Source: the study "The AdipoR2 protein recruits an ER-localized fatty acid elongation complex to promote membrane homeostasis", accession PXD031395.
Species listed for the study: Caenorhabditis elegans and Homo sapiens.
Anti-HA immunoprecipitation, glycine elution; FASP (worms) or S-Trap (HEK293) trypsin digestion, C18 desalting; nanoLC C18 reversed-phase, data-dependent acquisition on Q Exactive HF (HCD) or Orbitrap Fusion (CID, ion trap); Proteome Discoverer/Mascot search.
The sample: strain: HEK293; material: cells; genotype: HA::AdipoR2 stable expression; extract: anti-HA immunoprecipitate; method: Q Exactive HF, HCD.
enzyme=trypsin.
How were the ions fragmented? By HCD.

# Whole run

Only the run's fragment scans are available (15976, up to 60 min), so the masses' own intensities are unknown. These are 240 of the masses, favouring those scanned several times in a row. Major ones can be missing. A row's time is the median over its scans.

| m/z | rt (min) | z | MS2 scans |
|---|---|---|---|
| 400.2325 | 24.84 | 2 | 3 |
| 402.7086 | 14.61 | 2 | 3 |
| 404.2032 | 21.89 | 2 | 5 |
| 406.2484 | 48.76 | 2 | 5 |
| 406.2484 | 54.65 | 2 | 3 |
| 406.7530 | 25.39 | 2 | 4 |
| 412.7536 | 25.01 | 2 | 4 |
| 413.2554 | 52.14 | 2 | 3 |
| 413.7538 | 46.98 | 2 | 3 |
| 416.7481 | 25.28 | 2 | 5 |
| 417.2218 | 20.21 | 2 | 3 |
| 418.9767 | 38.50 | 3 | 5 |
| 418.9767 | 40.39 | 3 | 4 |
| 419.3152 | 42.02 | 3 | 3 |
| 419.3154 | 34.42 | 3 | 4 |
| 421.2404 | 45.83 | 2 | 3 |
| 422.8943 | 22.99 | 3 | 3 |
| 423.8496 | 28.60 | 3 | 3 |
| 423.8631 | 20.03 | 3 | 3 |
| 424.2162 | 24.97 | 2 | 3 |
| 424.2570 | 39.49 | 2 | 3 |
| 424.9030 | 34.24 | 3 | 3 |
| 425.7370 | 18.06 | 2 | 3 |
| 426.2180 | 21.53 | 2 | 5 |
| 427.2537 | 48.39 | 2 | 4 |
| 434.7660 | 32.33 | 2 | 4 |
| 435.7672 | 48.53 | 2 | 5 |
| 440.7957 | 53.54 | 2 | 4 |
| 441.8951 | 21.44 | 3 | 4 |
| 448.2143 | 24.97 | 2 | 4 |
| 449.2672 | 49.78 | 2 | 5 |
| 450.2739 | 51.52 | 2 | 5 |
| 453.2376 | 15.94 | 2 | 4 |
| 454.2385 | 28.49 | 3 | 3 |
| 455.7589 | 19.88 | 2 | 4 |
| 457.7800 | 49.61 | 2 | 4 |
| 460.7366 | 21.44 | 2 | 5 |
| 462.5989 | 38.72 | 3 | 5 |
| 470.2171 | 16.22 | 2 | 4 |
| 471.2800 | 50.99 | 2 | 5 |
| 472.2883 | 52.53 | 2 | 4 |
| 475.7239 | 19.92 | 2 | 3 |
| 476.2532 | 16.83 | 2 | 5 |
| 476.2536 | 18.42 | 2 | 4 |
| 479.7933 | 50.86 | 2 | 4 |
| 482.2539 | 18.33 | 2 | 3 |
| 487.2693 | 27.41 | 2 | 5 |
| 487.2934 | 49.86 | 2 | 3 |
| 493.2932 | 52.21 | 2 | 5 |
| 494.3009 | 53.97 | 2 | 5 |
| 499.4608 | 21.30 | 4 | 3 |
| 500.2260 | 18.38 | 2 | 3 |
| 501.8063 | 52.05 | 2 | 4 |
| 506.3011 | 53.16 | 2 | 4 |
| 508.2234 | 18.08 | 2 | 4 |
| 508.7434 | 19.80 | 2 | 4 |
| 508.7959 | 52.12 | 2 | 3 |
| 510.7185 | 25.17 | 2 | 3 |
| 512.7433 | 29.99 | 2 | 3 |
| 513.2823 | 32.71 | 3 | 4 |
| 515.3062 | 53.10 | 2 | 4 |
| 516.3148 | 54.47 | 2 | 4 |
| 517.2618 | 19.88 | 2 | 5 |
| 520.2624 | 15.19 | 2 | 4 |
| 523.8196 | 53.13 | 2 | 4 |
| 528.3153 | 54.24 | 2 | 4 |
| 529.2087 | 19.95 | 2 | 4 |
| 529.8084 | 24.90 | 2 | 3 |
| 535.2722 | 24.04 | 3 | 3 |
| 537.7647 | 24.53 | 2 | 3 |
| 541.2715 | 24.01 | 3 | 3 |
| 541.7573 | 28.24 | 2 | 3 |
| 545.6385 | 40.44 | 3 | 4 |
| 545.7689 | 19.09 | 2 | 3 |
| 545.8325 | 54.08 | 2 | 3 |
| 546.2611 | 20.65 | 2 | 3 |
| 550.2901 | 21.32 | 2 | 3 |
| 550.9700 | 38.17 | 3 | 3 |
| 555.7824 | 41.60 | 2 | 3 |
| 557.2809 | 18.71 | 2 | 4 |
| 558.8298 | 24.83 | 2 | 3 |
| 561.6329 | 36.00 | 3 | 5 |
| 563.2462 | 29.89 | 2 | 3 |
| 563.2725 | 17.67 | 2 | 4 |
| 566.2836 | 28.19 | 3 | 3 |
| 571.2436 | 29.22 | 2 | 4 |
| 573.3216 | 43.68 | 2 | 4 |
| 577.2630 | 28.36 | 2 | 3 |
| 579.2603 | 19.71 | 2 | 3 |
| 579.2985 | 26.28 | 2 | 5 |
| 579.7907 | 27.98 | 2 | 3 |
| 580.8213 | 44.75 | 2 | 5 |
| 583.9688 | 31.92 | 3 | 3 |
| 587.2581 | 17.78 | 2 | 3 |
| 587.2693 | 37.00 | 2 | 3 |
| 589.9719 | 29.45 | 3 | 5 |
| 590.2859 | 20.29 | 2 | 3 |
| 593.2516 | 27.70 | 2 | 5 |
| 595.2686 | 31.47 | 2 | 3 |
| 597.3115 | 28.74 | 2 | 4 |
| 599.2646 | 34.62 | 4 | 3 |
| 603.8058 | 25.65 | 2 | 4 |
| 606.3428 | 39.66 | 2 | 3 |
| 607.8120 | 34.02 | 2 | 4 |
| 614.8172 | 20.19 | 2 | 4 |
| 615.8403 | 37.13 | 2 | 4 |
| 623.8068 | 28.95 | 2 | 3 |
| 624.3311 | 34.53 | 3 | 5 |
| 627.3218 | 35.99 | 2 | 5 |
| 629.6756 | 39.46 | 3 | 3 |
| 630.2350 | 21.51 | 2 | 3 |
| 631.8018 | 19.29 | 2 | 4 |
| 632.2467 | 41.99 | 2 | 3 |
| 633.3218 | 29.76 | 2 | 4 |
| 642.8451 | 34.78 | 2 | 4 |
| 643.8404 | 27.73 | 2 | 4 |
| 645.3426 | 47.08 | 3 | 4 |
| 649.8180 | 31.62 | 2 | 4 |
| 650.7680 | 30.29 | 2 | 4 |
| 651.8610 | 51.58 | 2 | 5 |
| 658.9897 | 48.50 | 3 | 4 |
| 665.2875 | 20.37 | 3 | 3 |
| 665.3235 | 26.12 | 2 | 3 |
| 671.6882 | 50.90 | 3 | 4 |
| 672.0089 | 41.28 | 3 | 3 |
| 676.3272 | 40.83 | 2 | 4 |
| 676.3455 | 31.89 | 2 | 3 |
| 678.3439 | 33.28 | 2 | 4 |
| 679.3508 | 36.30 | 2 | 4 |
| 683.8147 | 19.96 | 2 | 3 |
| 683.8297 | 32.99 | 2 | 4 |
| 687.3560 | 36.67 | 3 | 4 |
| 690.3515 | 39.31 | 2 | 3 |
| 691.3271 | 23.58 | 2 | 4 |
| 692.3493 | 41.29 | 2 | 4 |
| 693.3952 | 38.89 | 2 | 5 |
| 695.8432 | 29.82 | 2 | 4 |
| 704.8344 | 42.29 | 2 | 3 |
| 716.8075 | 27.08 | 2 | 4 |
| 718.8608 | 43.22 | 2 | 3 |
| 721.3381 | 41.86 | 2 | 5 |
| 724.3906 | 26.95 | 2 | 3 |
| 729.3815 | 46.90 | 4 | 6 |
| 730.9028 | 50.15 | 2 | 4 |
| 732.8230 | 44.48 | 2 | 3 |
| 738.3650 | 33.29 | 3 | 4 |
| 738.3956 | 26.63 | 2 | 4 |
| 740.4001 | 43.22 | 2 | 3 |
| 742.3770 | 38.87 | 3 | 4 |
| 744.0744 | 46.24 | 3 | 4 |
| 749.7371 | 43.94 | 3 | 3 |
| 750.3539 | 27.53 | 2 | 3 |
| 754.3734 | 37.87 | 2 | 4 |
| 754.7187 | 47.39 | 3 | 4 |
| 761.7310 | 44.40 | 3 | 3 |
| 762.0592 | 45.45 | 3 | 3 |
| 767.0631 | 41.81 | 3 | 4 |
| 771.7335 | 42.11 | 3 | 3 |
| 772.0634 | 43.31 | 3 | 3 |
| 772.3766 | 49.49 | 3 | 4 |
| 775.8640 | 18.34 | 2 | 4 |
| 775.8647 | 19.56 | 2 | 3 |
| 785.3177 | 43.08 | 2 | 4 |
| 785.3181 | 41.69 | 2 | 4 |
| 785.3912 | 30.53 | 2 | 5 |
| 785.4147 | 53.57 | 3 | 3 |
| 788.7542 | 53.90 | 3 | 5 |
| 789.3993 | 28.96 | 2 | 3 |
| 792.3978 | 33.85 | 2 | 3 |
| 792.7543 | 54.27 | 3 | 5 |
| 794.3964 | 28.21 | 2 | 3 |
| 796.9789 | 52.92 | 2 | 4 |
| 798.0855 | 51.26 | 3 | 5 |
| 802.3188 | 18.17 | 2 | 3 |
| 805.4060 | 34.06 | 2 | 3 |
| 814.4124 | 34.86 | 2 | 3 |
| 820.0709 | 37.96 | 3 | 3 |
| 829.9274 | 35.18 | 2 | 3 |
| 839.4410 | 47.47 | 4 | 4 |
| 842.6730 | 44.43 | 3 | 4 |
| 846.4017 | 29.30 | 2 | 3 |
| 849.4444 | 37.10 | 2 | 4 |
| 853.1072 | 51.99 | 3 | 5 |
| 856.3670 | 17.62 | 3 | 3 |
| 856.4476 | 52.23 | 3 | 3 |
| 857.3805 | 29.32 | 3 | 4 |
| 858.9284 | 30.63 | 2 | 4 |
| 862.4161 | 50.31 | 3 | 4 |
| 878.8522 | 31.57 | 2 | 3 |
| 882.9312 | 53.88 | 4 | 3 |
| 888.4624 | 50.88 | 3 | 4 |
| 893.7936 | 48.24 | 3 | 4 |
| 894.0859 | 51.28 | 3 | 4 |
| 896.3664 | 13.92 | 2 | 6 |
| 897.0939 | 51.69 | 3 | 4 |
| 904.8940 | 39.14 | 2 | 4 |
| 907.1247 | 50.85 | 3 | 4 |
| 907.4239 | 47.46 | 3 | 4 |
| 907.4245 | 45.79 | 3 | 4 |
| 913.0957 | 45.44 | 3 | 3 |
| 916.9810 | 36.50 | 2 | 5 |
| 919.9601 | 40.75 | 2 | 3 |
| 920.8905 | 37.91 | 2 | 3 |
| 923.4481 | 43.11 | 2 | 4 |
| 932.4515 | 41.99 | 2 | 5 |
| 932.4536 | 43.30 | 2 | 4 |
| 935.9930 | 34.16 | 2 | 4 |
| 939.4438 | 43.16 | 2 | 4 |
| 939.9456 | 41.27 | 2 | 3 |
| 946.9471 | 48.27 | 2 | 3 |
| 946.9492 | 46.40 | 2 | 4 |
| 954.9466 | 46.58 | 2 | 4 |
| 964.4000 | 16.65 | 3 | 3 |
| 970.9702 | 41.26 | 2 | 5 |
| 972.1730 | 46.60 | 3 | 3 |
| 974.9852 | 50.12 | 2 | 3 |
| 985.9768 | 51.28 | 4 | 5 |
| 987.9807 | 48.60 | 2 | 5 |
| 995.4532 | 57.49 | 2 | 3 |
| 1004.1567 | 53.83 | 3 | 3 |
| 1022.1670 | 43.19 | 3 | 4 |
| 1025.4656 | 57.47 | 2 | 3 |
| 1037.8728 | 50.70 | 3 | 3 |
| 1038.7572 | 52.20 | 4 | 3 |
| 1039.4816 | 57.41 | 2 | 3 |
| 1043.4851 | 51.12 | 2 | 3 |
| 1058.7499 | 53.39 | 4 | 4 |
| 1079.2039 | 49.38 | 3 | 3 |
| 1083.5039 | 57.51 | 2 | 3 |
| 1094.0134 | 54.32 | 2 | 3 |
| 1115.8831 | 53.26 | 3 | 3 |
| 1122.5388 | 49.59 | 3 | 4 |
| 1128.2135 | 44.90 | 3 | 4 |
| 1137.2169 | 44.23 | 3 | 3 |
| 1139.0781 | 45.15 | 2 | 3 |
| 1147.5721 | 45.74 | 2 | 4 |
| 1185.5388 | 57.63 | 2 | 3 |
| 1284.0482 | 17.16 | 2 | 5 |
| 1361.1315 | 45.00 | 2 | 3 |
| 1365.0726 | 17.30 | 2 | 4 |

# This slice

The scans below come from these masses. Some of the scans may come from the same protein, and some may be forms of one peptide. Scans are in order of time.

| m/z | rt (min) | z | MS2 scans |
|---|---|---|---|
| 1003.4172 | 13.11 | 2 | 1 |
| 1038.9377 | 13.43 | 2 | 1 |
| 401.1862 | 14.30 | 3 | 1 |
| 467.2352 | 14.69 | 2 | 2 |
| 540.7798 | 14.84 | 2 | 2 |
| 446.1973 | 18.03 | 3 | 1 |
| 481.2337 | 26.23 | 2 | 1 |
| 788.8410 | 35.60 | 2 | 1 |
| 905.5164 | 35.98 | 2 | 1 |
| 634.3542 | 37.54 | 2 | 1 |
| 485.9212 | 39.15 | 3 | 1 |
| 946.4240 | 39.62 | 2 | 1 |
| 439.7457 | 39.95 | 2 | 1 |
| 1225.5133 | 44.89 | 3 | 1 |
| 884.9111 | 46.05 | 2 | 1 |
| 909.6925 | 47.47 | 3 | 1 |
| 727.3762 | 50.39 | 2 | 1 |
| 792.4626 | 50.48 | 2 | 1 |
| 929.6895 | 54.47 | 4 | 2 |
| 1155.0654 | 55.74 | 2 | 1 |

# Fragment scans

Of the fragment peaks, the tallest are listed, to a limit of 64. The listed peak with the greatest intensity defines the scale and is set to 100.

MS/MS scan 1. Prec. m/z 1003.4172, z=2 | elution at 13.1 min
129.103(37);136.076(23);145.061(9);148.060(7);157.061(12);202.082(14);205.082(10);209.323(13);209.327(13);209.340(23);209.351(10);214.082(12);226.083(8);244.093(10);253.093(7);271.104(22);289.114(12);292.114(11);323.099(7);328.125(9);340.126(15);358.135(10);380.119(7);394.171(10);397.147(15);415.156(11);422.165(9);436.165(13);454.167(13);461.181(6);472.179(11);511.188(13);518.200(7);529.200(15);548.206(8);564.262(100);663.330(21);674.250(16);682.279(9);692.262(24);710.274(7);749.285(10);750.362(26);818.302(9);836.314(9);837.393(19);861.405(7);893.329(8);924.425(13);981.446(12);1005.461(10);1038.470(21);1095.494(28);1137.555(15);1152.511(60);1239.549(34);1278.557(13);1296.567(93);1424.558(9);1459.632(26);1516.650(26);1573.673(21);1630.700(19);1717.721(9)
Putative peptide: GGSSSGGGYGSGGGGSSSVKGSSGE (almost certain, 99%)
What each peak is:
ion	m/z
y1	148.060
y2	205.082
y3	292.114
y5	436.165
y6	564.262
y7	663.330
y8	750.362
y9	837.393
y10	924.425
y11	981.446
y12	1038.470
y13	1095.494
y14	1152.511
y15	1239.549
y16	1296.567
y17	1459.632
y18	1516.650
y19	1573.673
y20	1630.700
y21	1717.721
b3	202.082
b4	289.114
b9	710.274
y16-H2O	1278.557
b4-H2O	271.104
b5-H2O	358.135
b6-H2O	415.156
b7-H2O	472.179
b8-H2O	529.200
b9-H2O	692.262
b10-H2O	749.285
b11-H2O	836.314
b19-H2O	1424.558
a9	682.279
int(GS)	145.061
Y immonium	136.076

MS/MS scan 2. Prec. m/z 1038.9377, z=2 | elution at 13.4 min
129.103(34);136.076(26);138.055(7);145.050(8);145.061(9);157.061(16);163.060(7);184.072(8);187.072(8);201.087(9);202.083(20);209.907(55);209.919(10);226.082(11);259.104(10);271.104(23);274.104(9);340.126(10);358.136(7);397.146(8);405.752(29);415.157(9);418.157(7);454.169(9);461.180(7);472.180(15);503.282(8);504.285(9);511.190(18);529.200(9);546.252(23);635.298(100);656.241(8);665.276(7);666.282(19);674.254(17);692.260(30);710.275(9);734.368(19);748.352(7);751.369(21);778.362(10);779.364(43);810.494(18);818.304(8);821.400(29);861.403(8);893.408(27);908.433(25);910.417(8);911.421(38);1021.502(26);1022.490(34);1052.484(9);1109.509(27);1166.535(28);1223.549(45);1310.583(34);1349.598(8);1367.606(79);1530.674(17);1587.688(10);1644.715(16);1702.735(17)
Against scan 1, this peptide measures about 71.04 Da heavier. Shared peaks include that scan's b3 and b9. Shifted by that mass: that scan's y6 to 635.298 (y7 here), y7 to 734.368 (y8 here), y8 to 821.400 (y9 here), y9 to 908.433 (y10 here), y11 to 1052.484 (y12 here).
Putative peptide: GGSSSGGGYGSGGGGSSSVKGSSGEA (almost certain, 99%)
What each peak is:
ion	m/z
y7	635.298
y8	734.368
y9	821.400
y10	908.433
y12	1052.484
y13	1109.509
y14	1166.535
y15	1223.549
y16	1310.583
y17	1367.606
y18	1530.674
y19	1587.688
y20	1644.715
b3	202.083
b9	710.275
y2-H2O	201.087
y13-H2O^2	546.252
y17-H2O	1349.598
b3-H2O	184.072
b4-H2O	271.104
b5-H2O	358.136
b6-H2O	415.157
b7-H2O	472.180
b8-H2O	529.200
b9-H2O	692.260
int(GS)	145.061
int(GE)	187.072
int(SGGG)	259.104
int(SGE)	274.104
Y immonium	136.076

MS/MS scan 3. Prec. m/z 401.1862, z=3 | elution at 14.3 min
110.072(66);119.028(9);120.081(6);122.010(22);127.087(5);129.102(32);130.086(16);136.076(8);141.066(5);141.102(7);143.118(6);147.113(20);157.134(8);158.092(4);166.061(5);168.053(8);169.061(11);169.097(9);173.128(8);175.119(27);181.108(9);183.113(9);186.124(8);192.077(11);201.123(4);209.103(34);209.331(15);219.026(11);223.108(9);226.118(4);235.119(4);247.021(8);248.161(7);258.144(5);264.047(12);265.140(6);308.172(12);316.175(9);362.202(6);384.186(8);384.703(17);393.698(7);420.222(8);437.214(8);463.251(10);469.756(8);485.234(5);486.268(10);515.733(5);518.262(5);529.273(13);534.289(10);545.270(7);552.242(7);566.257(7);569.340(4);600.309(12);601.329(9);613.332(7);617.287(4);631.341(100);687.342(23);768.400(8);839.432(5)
Putative peptide: C[Methylthio]NVAHPATNTK (almost certain, 99%)
What each peak is:
ion	m/z
y1	147.113
y2	248.161
y3	362.202
y4	463.251
y5	534.289
y6	631.341
y6^2	316.175
y7	768.400
y7^2	384.703
y8	839.432
y8^2	420.222
y9^2	469.756
b2	264.047
y1-H2O	129.102
y1-NH3	130.086
y6-H2O	613.332
y10-NH3^2	518.262
b2-NH3	247.021
a1	122.010
int(PA-CO)	141.102
int(PA)	169.097
int(AH-CO)	181.108
int(AH)	209.103
int(HP)	235.119
int(VAH)	308.172
int(PATN)	384.186
int(PATNT)	485.234
H immonium	110.072

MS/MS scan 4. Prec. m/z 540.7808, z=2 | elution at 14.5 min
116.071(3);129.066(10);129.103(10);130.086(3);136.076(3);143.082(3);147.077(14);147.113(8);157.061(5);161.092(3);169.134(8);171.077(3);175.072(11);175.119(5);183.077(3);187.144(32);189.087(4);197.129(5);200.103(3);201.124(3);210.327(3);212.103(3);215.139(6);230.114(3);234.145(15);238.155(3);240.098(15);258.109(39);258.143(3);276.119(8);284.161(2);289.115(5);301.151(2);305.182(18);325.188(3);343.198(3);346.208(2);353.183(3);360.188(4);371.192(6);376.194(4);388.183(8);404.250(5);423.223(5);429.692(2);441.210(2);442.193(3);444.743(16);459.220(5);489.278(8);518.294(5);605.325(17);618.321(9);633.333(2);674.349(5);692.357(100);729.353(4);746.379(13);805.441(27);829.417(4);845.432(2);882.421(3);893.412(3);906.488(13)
Putative peptide: SSTISSNVASK (almost certain, 99%)
What each peak is:
ion	m/z
y1	147.113
y2	234.145
y3	305.182
y4	404.250
y5	518.294
y6	605.325
y7	692.357
y8	805.441
y9	906.488
b2	175.072
b3	276.119
y1-H2O	129.103
y1-NH3	130.086
y7-H2O	674.349
y9-H2O^2	444.743
b2-H2O	157.061
b3-H2O	258.109
b4-H2O	371.192
a2	147.077
int(ST-CO)	161.092
int(ST-H2O)	171.077
int(TI-CO)	187.144
int(ST)	189.087
int(TI-H2O)	197.129
int(IS)	201.124
int(TI)	215.139
int(VAS)	258.143
int(SSN)	289.115
int(SNV)	301.151
int(SSNV)	388.183

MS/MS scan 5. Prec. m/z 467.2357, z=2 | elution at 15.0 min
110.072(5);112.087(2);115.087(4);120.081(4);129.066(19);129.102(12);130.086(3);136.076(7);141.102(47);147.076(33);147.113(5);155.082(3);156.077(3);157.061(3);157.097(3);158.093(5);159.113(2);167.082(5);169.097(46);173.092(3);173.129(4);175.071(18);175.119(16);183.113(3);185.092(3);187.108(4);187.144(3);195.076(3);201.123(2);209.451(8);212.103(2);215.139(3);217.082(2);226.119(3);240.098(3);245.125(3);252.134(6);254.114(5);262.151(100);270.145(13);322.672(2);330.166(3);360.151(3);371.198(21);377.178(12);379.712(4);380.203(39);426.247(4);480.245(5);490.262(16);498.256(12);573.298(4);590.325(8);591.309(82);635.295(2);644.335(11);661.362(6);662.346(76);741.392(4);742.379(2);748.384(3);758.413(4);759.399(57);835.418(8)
Putative peptide: SPSVDSVSR (more likely than not, 70%)
What each peak is:
ion	m/z
y1	175.119
y2	262.151
y6	662.346
b2	185.092
y1-NH3	158.093
y2-NH3	245.125
y6-H2O	644.335
y6-H2O^2	322.672
b2-H2O	167.082
b3-H2O	254.114
a2	157.097
R-NH3 immonium	112.087

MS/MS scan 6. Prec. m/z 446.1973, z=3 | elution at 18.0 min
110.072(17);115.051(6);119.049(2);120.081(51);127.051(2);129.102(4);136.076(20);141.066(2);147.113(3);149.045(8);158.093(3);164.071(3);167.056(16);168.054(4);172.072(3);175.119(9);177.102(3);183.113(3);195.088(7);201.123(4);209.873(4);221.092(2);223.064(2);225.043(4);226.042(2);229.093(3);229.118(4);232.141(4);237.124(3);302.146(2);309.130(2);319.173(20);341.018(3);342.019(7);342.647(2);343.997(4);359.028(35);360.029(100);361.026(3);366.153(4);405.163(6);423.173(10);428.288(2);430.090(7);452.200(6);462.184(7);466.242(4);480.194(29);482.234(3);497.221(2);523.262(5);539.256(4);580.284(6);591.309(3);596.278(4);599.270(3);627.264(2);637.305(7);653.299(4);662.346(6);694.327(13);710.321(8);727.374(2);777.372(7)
Putative peptide: none found

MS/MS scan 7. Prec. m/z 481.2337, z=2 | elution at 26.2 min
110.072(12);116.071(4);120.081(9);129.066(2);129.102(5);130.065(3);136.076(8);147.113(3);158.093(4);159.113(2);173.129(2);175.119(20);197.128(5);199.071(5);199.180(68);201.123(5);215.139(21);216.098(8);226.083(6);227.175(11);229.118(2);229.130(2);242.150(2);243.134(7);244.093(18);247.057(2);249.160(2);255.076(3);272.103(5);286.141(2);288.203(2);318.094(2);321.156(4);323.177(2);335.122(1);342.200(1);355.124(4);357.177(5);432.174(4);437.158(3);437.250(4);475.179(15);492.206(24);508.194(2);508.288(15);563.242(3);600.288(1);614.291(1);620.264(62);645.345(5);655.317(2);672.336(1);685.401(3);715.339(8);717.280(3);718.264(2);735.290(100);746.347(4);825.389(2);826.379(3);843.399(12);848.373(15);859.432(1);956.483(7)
Putative peptide: IIDGAPC[Methylthio]AR (almost certain, 99%)
What each peak is:
ion	m/z
y1	175.119
y4	492.206
y5	563.242
y6	620.264
y7	735.290
y8	848.373
b2	227.175
b3	342.200
y1-NH3	158.093
y2-NH3	229.130
y4-NH3	475.179
y7-H2O	717.280
y7-NH3	718.264
a2	199.180
int(GA)	129.066
int(ID-CO)	201.123
int(ID)	229.118
int(DGA)	244.093
int(PC[Methylthio])	247.057
int(IDG)	286.141
int(APC[Methylthio])	318.094
int(IDGA)	357.177

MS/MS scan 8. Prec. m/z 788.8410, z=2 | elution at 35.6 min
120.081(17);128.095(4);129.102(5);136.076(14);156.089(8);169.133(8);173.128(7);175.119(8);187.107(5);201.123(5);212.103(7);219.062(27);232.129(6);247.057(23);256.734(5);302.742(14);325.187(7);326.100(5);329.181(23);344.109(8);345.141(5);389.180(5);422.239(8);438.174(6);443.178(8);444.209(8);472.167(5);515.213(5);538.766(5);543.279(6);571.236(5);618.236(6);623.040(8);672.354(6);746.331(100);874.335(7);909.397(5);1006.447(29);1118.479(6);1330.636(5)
Putative peptide: C[Methylthio]PPVQPYPPC[Methylthio]QQK (almost certain, 99%)
What each peak is:
ion	m/z
y6	746.331
y7	909.397
y8	1006.447
y11	1330.636
b2	247.057
b3	344.109
b4	443.178
b5	571.236
y1-H2O	129.102
b3-H2O	326.100
a2	219.062
int(PVQ)	325.187
int(QPY)	389.180
int(PPVQ)	422.239
int(PPC[Methylthio]Q)	472.167
Y immonium	136.076

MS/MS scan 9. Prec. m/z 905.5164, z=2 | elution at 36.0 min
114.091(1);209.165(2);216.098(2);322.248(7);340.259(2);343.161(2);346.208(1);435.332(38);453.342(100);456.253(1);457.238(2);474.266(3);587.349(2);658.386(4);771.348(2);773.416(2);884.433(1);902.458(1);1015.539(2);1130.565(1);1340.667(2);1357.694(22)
Putative peptide: no confident match

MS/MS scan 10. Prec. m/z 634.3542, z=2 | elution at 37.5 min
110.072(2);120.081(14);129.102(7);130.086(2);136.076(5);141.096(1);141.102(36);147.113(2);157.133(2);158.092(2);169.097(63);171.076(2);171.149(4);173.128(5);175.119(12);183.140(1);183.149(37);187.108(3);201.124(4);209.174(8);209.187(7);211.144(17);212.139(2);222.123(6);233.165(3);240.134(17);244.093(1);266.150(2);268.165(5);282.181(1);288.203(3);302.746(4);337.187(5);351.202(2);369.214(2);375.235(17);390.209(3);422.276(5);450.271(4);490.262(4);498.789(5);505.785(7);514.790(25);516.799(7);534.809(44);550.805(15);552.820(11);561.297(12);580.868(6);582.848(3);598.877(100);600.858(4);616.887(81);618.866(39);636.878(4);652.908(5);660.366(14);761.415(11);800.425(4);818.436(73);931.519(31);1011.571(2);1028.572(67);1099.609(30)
Putative peptide: APAPLGTVADSLR (almost certain, 99%)
What each peak is:
ion	m/z
y1	175.119
y2	288.203
y3	375.235
y4	490.262
y5	561.297
y6	660.366
y7	761.415
y8	818.436
y9	931.519
y10	1028.572
y10^2	514.790
y11	1099.609
b2	169.097
b3	240.134
b4	337.187
b5	450.271
y1-NH3	158.092
y8-H2O	800.425
y10-H2O^2	505.785
b3-H2O	222.123
a2	141.102
a3	212.139
a5	422.276
int(TV-CO)	173.128
int(PL-CO)	183.149
int(TV)	201.124
int(PL)	211.144
int(PAP)	266.150
int(PLG)	268.165
int(APL)	282.181
int(PLGT)	369.214

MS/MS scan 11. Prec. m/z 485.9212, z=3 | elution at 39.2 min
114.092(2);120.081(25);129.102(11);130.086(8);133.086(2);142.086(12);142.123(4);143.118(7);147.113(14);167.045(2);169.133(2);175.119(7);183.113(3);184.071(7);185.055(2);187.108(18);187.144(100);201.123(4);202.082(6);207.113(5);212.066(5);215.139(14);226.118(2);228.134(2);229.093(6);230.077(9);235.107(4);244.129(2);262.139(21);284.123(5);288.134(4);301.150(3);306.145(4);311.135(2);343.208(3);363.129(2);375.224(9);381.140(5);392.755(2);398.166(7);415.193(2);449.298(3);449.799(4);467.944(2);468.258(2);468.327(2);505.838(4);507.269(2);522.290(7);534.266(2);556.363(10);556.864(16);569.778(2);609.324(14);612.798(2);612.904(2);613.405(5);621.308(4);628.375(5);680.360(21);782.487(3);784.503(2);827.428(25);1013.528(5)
Putative peptide: TLNNK[Carboxymethyl]FASFIDK (more likely than not, 75%)
What each peak is:
ion	m/z
y1	147.113
y2	262.139
y3	375.224
y4	522.290
y5	609.324
y6	680.360
y7	827.428
y8	1013.528
y8^2	507.269
y10^2	621.308
b2	215.139
y1-H2O	129.102
y1-NH3	130.086
y2-H2O	244.129
y10-NH3^2	612.798
a2	187.144
int(SF-CO)	207.113
int(LN)	228.134
int(NN)	229.093
int(SF)	235.107
int(FAS-H2O)	288.134
int(NK[Carboxymethyl])	301.150
int(FAS)	306.145
int(NNK[Carboxymethyl])	415.193
F immonium	120.081

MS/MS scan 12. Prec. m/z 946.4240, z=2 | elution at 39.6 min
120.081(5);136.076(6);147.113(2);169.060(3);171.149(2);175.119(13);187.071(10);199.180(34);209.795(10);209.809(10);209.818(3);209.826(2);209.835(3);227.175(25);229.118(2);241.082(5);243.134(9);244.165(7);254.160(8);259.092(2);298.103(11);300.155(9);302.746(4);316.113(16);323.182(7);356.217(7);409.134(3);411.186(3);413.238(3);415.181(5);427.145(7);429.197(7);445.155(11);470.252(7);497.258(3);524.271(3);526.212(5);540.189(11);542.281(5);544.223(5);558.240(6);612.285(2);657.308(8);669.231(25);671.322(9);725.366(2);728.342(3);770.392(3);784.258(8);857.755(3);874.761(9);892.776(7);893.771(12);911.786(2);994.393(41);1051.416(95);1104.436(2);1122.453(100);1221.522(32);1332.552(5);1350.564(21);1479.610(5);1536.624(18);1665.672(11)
Putative peptide: LLEGEEVAGPLDESC[Methylthio]ER (almost certain, 99%)
What each peak is:
ion	m/z
y1	175.119
y4	540.189
y5	669.231
y6	784.258
y8	994.393
y9	1051.416
y9^2	526.212
y10	1122.453
y11	1221.522
y12	1350.564
y13	1479.610
y14	1536.624
y15	1665.672
b2	227.175
b3	356.217
b4	413.238
b5	542.281
b6	671.322
b7	770.392
y10-H2O	1104.436
y12-H2O	1332.552
b5-H2O	524.271
a2	199.180
int(EG-H2O)	169.060
int(EG)	187.071
int(EV)	229.118
int(EE-H2O)	241.082
int(LE)	243.134
int(EE)	259.092
int(EGE-H2O)	298.103
int(LEG)	300.155
int(EGE)	316.113
int(GEEV)	415.181
int(LEGE)	429.197
int(EGEE)	445.155

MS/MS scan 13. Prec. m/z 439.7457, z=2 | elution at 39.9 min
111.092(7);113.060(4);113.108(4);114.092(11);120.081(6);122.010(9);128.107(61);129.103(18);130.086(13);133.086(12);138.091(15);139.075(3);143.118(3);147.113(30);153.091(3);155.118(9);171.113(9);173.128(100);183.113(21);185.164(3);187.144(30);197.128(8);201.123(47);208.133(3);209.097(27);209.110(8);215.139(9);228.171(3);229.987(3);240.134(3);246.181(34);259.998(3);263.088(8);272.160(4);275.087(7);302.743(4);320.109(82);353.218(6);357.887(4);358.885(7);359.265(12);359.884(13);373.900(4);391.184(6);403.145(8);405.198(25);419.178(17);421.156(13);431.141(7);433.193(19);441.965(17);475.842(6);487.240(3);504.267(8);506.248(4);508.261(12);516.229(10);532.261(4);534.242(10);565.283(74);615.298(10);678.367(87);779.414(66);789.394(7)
Putative peptide: VTLGC[Methylthio]LVK (almost certain, 99%)
What each peak is:
ion	m/z
y1	147.113
y2	246.181
y3	359.265
y4	508.261
y5	565.283
y6	678.367
y7	779.414
b2	201.123
y1-H2O	129.103
y1-NH3	130.086
y2-H2O	228.171
b2-H2O	183.113
b4-H2O	353.218
b6-H2O	615.298
a2	173.128
int(LG-CO)	143.118
int(LG)	171.113
int(TL-CO)	187.144
int(TL-H2O)	197.128
int(TL)	215.139
int(C[Methylthio]L)	263.088
int(TLG)	272.160
int(LGC[Methylthio])	320.109
int(GC[Methylthio]LV)	419.178
int(TLGC[Methylthio])	421.156
int(LGC[Methylthio]L)	433.193

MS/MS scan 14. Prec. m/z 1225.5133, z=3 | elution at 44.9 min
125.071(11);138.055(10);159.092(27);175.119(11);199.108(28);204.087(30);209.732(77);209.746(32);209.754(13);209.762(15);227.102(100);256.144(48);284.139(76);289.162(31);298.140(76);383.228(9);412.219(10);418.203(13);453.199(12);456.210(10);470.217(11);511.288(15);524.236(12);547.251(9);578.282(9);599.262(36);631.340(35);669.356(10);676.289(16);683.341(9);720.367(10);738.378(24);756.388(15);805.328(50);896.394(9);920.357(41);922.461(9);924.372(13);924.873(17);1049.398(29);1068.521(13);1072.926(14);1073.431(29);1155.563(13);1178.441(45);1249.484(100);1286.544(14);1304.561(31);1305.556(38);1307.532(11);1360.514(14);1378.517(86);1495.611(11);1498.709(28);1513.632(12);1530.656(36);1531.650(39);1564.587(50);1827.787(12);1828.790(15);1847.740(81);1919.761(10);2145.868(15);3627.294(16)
Putative peptide: VPSVQGTSPSQSC[Methylthio]PEPEAPWWEAEEDEEEENR (almost certain, 98%)
What each peak is:
ion	m/z
y1	175.119
y2	289.162
y3	418.203
y4	547.251
y5	676.289
y6	805.328
y7	920.357
y8	1049.398
y9	1178.441
y10	1249.484
y11	1378.517
y12	1564.587
y14	1847.740
y14^2	924.372
y17^2	1072.926
b4	383.228
b5	511.288
b7	669.356
b8	756.388
b11	1068.521
b12	1155.563
b13	1304.561
b15	1530.656
b18	1827.787
y11-H2O	1360.514
b8-H2O	738.378
b10-H2O	922.461
b13-H2O	1286.544
b15-NH3	1513.632
int(PE-CO)	199.108
int(PE)	227.102
int(PW-CO)	256.144
int(PW)	284.139
int(PEA)	298.140
int(PSVQ)	412.219
int(PEPE)	453.199
int(PWW)	470.217
int(PEPEA)	524.236
int(PWWE)	599.262
W immonium	159.092
y14^2 13C	924.873
y17^2 13C	1073.431
b13 13C	1305.556
b15 13C	1531.650
b18 13C	1828.790

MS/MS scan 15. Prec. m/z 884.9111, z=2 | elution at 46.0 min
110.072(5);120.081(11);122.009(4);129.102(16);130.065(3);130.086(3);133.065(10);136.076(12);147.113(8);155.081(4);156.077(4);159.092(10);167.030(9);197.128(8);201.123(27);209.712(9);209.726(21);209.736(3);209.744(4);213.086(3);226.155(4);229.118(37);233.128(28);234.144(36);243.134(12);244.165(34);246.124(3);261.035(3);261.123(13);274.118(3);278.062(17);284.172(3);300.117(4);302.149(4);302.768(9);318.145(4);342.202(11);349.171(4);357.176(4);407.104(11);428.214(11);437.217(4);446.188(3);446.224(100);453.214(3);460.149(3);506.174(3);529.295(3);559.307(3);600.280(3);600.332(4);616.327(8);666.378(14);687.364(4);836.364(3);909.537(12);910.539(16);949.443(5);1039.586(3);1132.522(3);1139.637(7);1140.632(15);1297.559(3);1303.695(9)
Putative peptide: DLLENSM[Oxidation]LC[Methylthio]AGIPDSK as its M+1 isotope (highly likely, 90%)
What each peak is:
ion	m/z
y1	147.113
y2	234.144
y3	349.171
y4	446.224
y5	559.307
y6	616.327
y7	687.364
y8	836.364
y9	949.443
y12	1297.559
b2	229.118
b3	342.202
y1-H2O	129.102
y1-NH3	130.086
y4-H2O	428.214
a2	201.123
int(C[Methylthio]AG)	278.062
int(PDS)	300.117
int(LEN)	357.176

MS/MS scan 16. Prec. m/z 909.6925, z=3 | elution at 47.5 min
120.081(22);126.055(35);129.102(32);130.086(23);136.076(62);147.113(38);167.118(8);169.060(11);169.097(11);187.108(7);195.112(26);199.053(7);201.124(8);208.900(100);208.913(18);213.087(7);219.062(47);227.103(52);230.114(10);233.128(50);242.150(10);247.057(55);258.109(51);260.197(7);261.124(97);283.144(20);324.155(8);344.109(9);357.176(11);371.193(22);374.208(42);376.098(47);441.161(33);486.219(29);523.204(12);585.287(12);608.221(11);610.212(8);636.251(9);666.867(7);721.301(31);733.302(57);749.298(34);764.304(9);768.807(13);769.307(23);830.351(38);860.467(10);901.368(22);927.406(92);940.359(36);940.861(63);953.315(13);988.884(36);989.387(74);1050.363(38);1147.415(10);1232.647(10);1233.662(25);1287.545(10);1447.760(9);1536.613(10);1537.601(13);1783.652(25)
Putative peptide: C[Methylthio]PEPYLPPPC[Methylthio]PPEHC[Methylthio]PPPPC[Methylthio]QDK as its M+2 isotope (highly likely, 90%)
What each peak is:
ion	m/z
y1	147.113
y5	636.251
y6	733.302
y7	830.351
y8	927.406
y13	1536.613
y13^2	768.807
y16^2	940.359
y17^2	988.884
b2	247.057
b3	376.098
b6	749.298
y1-H2O	129.102
y1-NH3	130.086
a2	219.062
a6	721.301
int(PEP)	324.155
int(PPC[Methylthio])	344.109
int(PYL)	374.208
int(PPPC[Methylthio])	441.161
int(PPEHC[Methylthio])	610.212
Y immonium	136.076
y13^2 13C	769.307
y16^2 13C	940.861
y17^2 13C	989.387

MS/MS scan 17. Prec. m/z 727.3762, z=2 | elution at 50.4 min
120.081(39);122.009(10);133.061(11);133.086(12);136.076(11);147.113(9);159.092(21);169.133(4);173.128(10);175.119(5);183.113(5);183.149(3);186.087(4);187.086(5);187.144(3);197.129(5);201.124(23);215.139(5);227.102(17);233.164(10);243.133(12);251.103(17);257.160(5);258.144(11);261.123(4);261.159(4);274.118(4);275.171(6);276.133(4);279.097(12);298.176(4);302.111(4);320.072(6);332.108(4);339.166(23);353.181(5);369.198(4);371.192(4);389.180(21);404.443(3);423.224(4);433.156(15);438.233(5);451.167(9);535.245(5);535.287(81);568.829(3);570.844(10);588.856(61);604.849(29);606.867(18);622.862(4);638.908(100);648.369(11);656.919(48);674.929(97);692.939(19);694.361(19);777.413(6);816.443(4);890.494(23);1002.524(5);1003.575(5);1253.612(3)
Putative peptide: LSC[Methylthio]TILEIPYQK (almost certain, 99%)
What each peak is:
ion	m/z
y1	147.113
y2	275.171
y3	438.233
y4	535.287
y5	648.369
y6	777.413
y7	890.494
y8	1003.575
y10	1253.612
b2	201.124
b4	451.167
y2-H2O	257.160
y2-NH3	258.144
b2-H2O	183.113
b3-H2O	332.108
b4-H2O	433.156
a2	173.128
int(PYQ)	389.180
Y immonium	136.076

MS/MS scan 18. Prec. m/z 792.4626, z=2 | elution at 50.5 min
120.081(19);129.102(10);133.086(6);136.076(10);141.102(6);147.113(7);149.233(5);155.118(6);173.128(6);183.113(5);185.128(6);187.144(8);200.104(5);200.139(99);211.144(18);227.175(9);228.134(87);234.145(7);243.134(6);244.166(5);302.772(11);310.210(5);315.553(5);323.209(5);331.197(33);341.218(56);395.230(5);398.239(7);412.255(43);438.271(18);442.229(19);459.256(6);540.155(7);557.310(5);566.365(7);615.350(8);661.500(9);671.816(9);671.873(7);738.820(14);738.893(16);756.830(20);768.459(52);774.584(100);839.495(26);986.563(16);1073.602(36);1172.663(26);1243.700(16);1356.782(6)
Putative peptide: NILAVSFAPLVQPSK (almost certain, 99%)
What each peak is:
ion	m/z
y1	147.113
y2	234.145
y3	331.197
y4	459.256
y7	768.459
y8	839.495
y9	986.563
y10	1073.602
y11	1172.663
y12	1243.700
y13	1356.782
b2	228.134
b3	341.218
b4	412.255
y1-H2O	129.102
y4-NH3	442.229
b3-H2O	323.209
b4-NH3	395.230
a2	200.139
int(LA)	185.128
int(PL)	211.144
int(IL)	227.175
int(PLV)	310.210
int(PLVQ)	438.271
F immonium	120.081

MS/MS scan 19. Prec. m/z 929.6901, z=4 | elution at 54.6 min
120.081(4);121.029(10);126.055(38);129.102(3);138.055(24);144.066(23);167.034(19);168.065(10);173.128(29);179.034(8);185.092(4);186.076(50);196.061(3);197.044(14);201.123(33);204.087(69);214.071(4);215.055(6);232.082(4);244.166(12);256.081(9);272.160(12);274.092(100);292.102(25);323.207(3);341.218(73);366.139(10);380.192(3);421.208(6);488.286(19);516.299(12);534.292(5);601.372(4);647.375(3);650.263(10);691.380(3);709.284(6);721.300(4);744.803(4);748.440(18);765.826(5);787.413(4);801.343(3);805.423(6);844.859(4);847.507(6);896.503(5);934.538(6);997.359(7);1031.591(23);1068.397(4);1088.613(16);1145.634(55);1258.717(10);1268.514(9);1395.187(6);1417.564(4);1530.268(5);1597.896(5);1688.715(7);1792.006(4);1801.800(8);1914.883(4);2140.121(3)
Putative peptide: not identified

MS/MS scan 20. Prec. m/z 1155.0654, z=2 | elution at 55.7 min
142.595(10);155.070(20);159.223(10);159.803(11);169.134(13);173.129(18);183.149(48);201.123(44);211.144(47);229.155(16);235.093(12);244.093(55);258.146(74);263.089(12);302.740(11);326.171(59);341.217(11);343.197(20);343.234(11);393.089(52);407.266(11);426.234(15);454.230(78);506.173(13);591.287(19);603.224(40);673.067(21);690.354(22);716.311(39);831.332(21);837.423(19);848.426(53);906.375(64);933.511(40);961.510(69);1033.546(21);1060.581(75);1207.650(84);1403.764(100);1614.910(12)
Putative peptide: SLGLPENHIVFPVPIDQC[Methylthio]IDG (highly likely, 90%)
What each peak is:
ion	m/z
y8	906.375
b2	201.123
b3	258.146
b8	848.426
b9	961.510
b10	1060.581
b11	1207.650
b13	1403.764
a2	173.129
a9	933.511
int(LP-CO)	183.149
int(LP)	211.144
int(C[Methylthio]I-CO)	235.093
int(EN)	244.093
int(C[Methylthio]I)	263.089
int(PID)	326.171
int(DQC[Methylthio])	393.089
int(PVPI)	407.266
int(LPEN)	454.230
int(IDQC[Methylthio])	506.173
int(PENHI)	591.287
int(PIDQC[Methylthio])	603.224
int(PENHIV)	690.354
int(PIDQC[Methylthio]I)	716.311

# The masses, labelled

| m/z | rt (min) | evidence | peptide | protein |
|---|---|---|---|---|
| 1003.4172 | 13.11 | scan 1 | GGSSSGGGYGSGGGGSSSVKGSSGE | KRT2 (or a close relative), a contaminant |
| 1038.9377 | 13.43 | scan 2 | GGSSSGGGYGSGGGGSSSVKGSSGEA | KRT2 (or a close relative), a contaminant |
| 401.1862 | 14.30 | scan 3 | C[Methylthio]NVAHPATNTK | - |
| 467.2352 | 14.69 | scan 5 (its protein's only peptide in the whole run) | SPSVDSVSR (uncertain) | gld-2, if the peptide is right (rests on one peptide) |
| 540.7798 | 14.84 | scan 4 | SSTISSNVASK | KRT2 (or a close relative), a contaminant |
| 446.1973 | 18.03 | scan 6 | unlabelled | - |
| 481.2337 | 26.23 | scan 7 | IIDGAPC[Methylthio]AR | KLK7 |
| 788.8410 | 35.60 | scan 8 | C[Methylthio]PPVQPYPPC[Methylthio]QQK | SPRR2G |
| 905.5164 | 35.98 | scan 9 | unlabelled | - |
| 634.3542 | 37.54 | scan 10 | APAPLGTVADSLR | SH2D3A |
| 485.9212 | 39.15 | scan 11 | TLNNK[Carboxymethyl]FASFIDK (uncertain) | KRT2 (or a close relative), a contaminant, if the peptide is right |
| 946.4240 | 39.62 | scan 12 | LLEGEEVAGPLDESC[Methylthio]ER | SH2D3A |
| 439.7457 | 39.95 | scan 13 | VTLGC[Methylthio]LVK | - |
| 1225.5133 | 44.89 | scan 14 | VPSVQGTSPSQSC[Methylthio]PEPEAPWWEAEEDEEEENR | SH2D3A |
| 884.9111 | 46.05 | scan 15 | DLLENSM[Oxidation]LC[Methylthio]AGIPDSK as its M+1 isotope | KLK7 |
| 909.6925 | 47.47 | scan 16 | C[Methylthio]PEPYLPPPC[Methylthio]PPEHC[Methylthio]PPPPC[Methylthio]QDK as its M+2 isotope | SPRR2G |
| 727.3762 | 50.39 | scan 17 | LSC[Methylthio]TILEIPYQK | SERPINA12 |
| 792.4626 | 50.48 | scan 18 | NILAVSFAPLVQPSK | PCMTD1 |
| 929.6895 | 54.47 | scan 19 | unlabelled | - |
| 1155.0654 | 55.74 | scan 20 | SLGLPENHIVFPVPIDQC[Methylthio]IDG | LCN2 |

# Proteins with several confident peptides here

- Scans 1, 2 and 4: 3 peptides of Keratin, type II cytoskeletal 2 epidermal (KRT2, P35908), a common contaminant. These scans cover residues 505-515 and 604-629 of its 639 residues. Scan 11 may belong here too.
- Scans 7 and 15: 2 peptides of Kallikrein-7 (KLK7, P49862). These scans cover residues 30-38 and 182-197 of its 253 residues.
- Scans 8 and 16: 2 peptides of Small proline-rich protein 2G (SPRR2G, Q9BYE4). These scans cover residues 32-67 of its 73 residues.
- Scans 10, 12 and 14: 3 peptides of SH2 domain-containing protein 3A (SH2D3A, Q9BRG2). These scans cover residues 187-199, 238-269 and 480-496 of its 576 residues.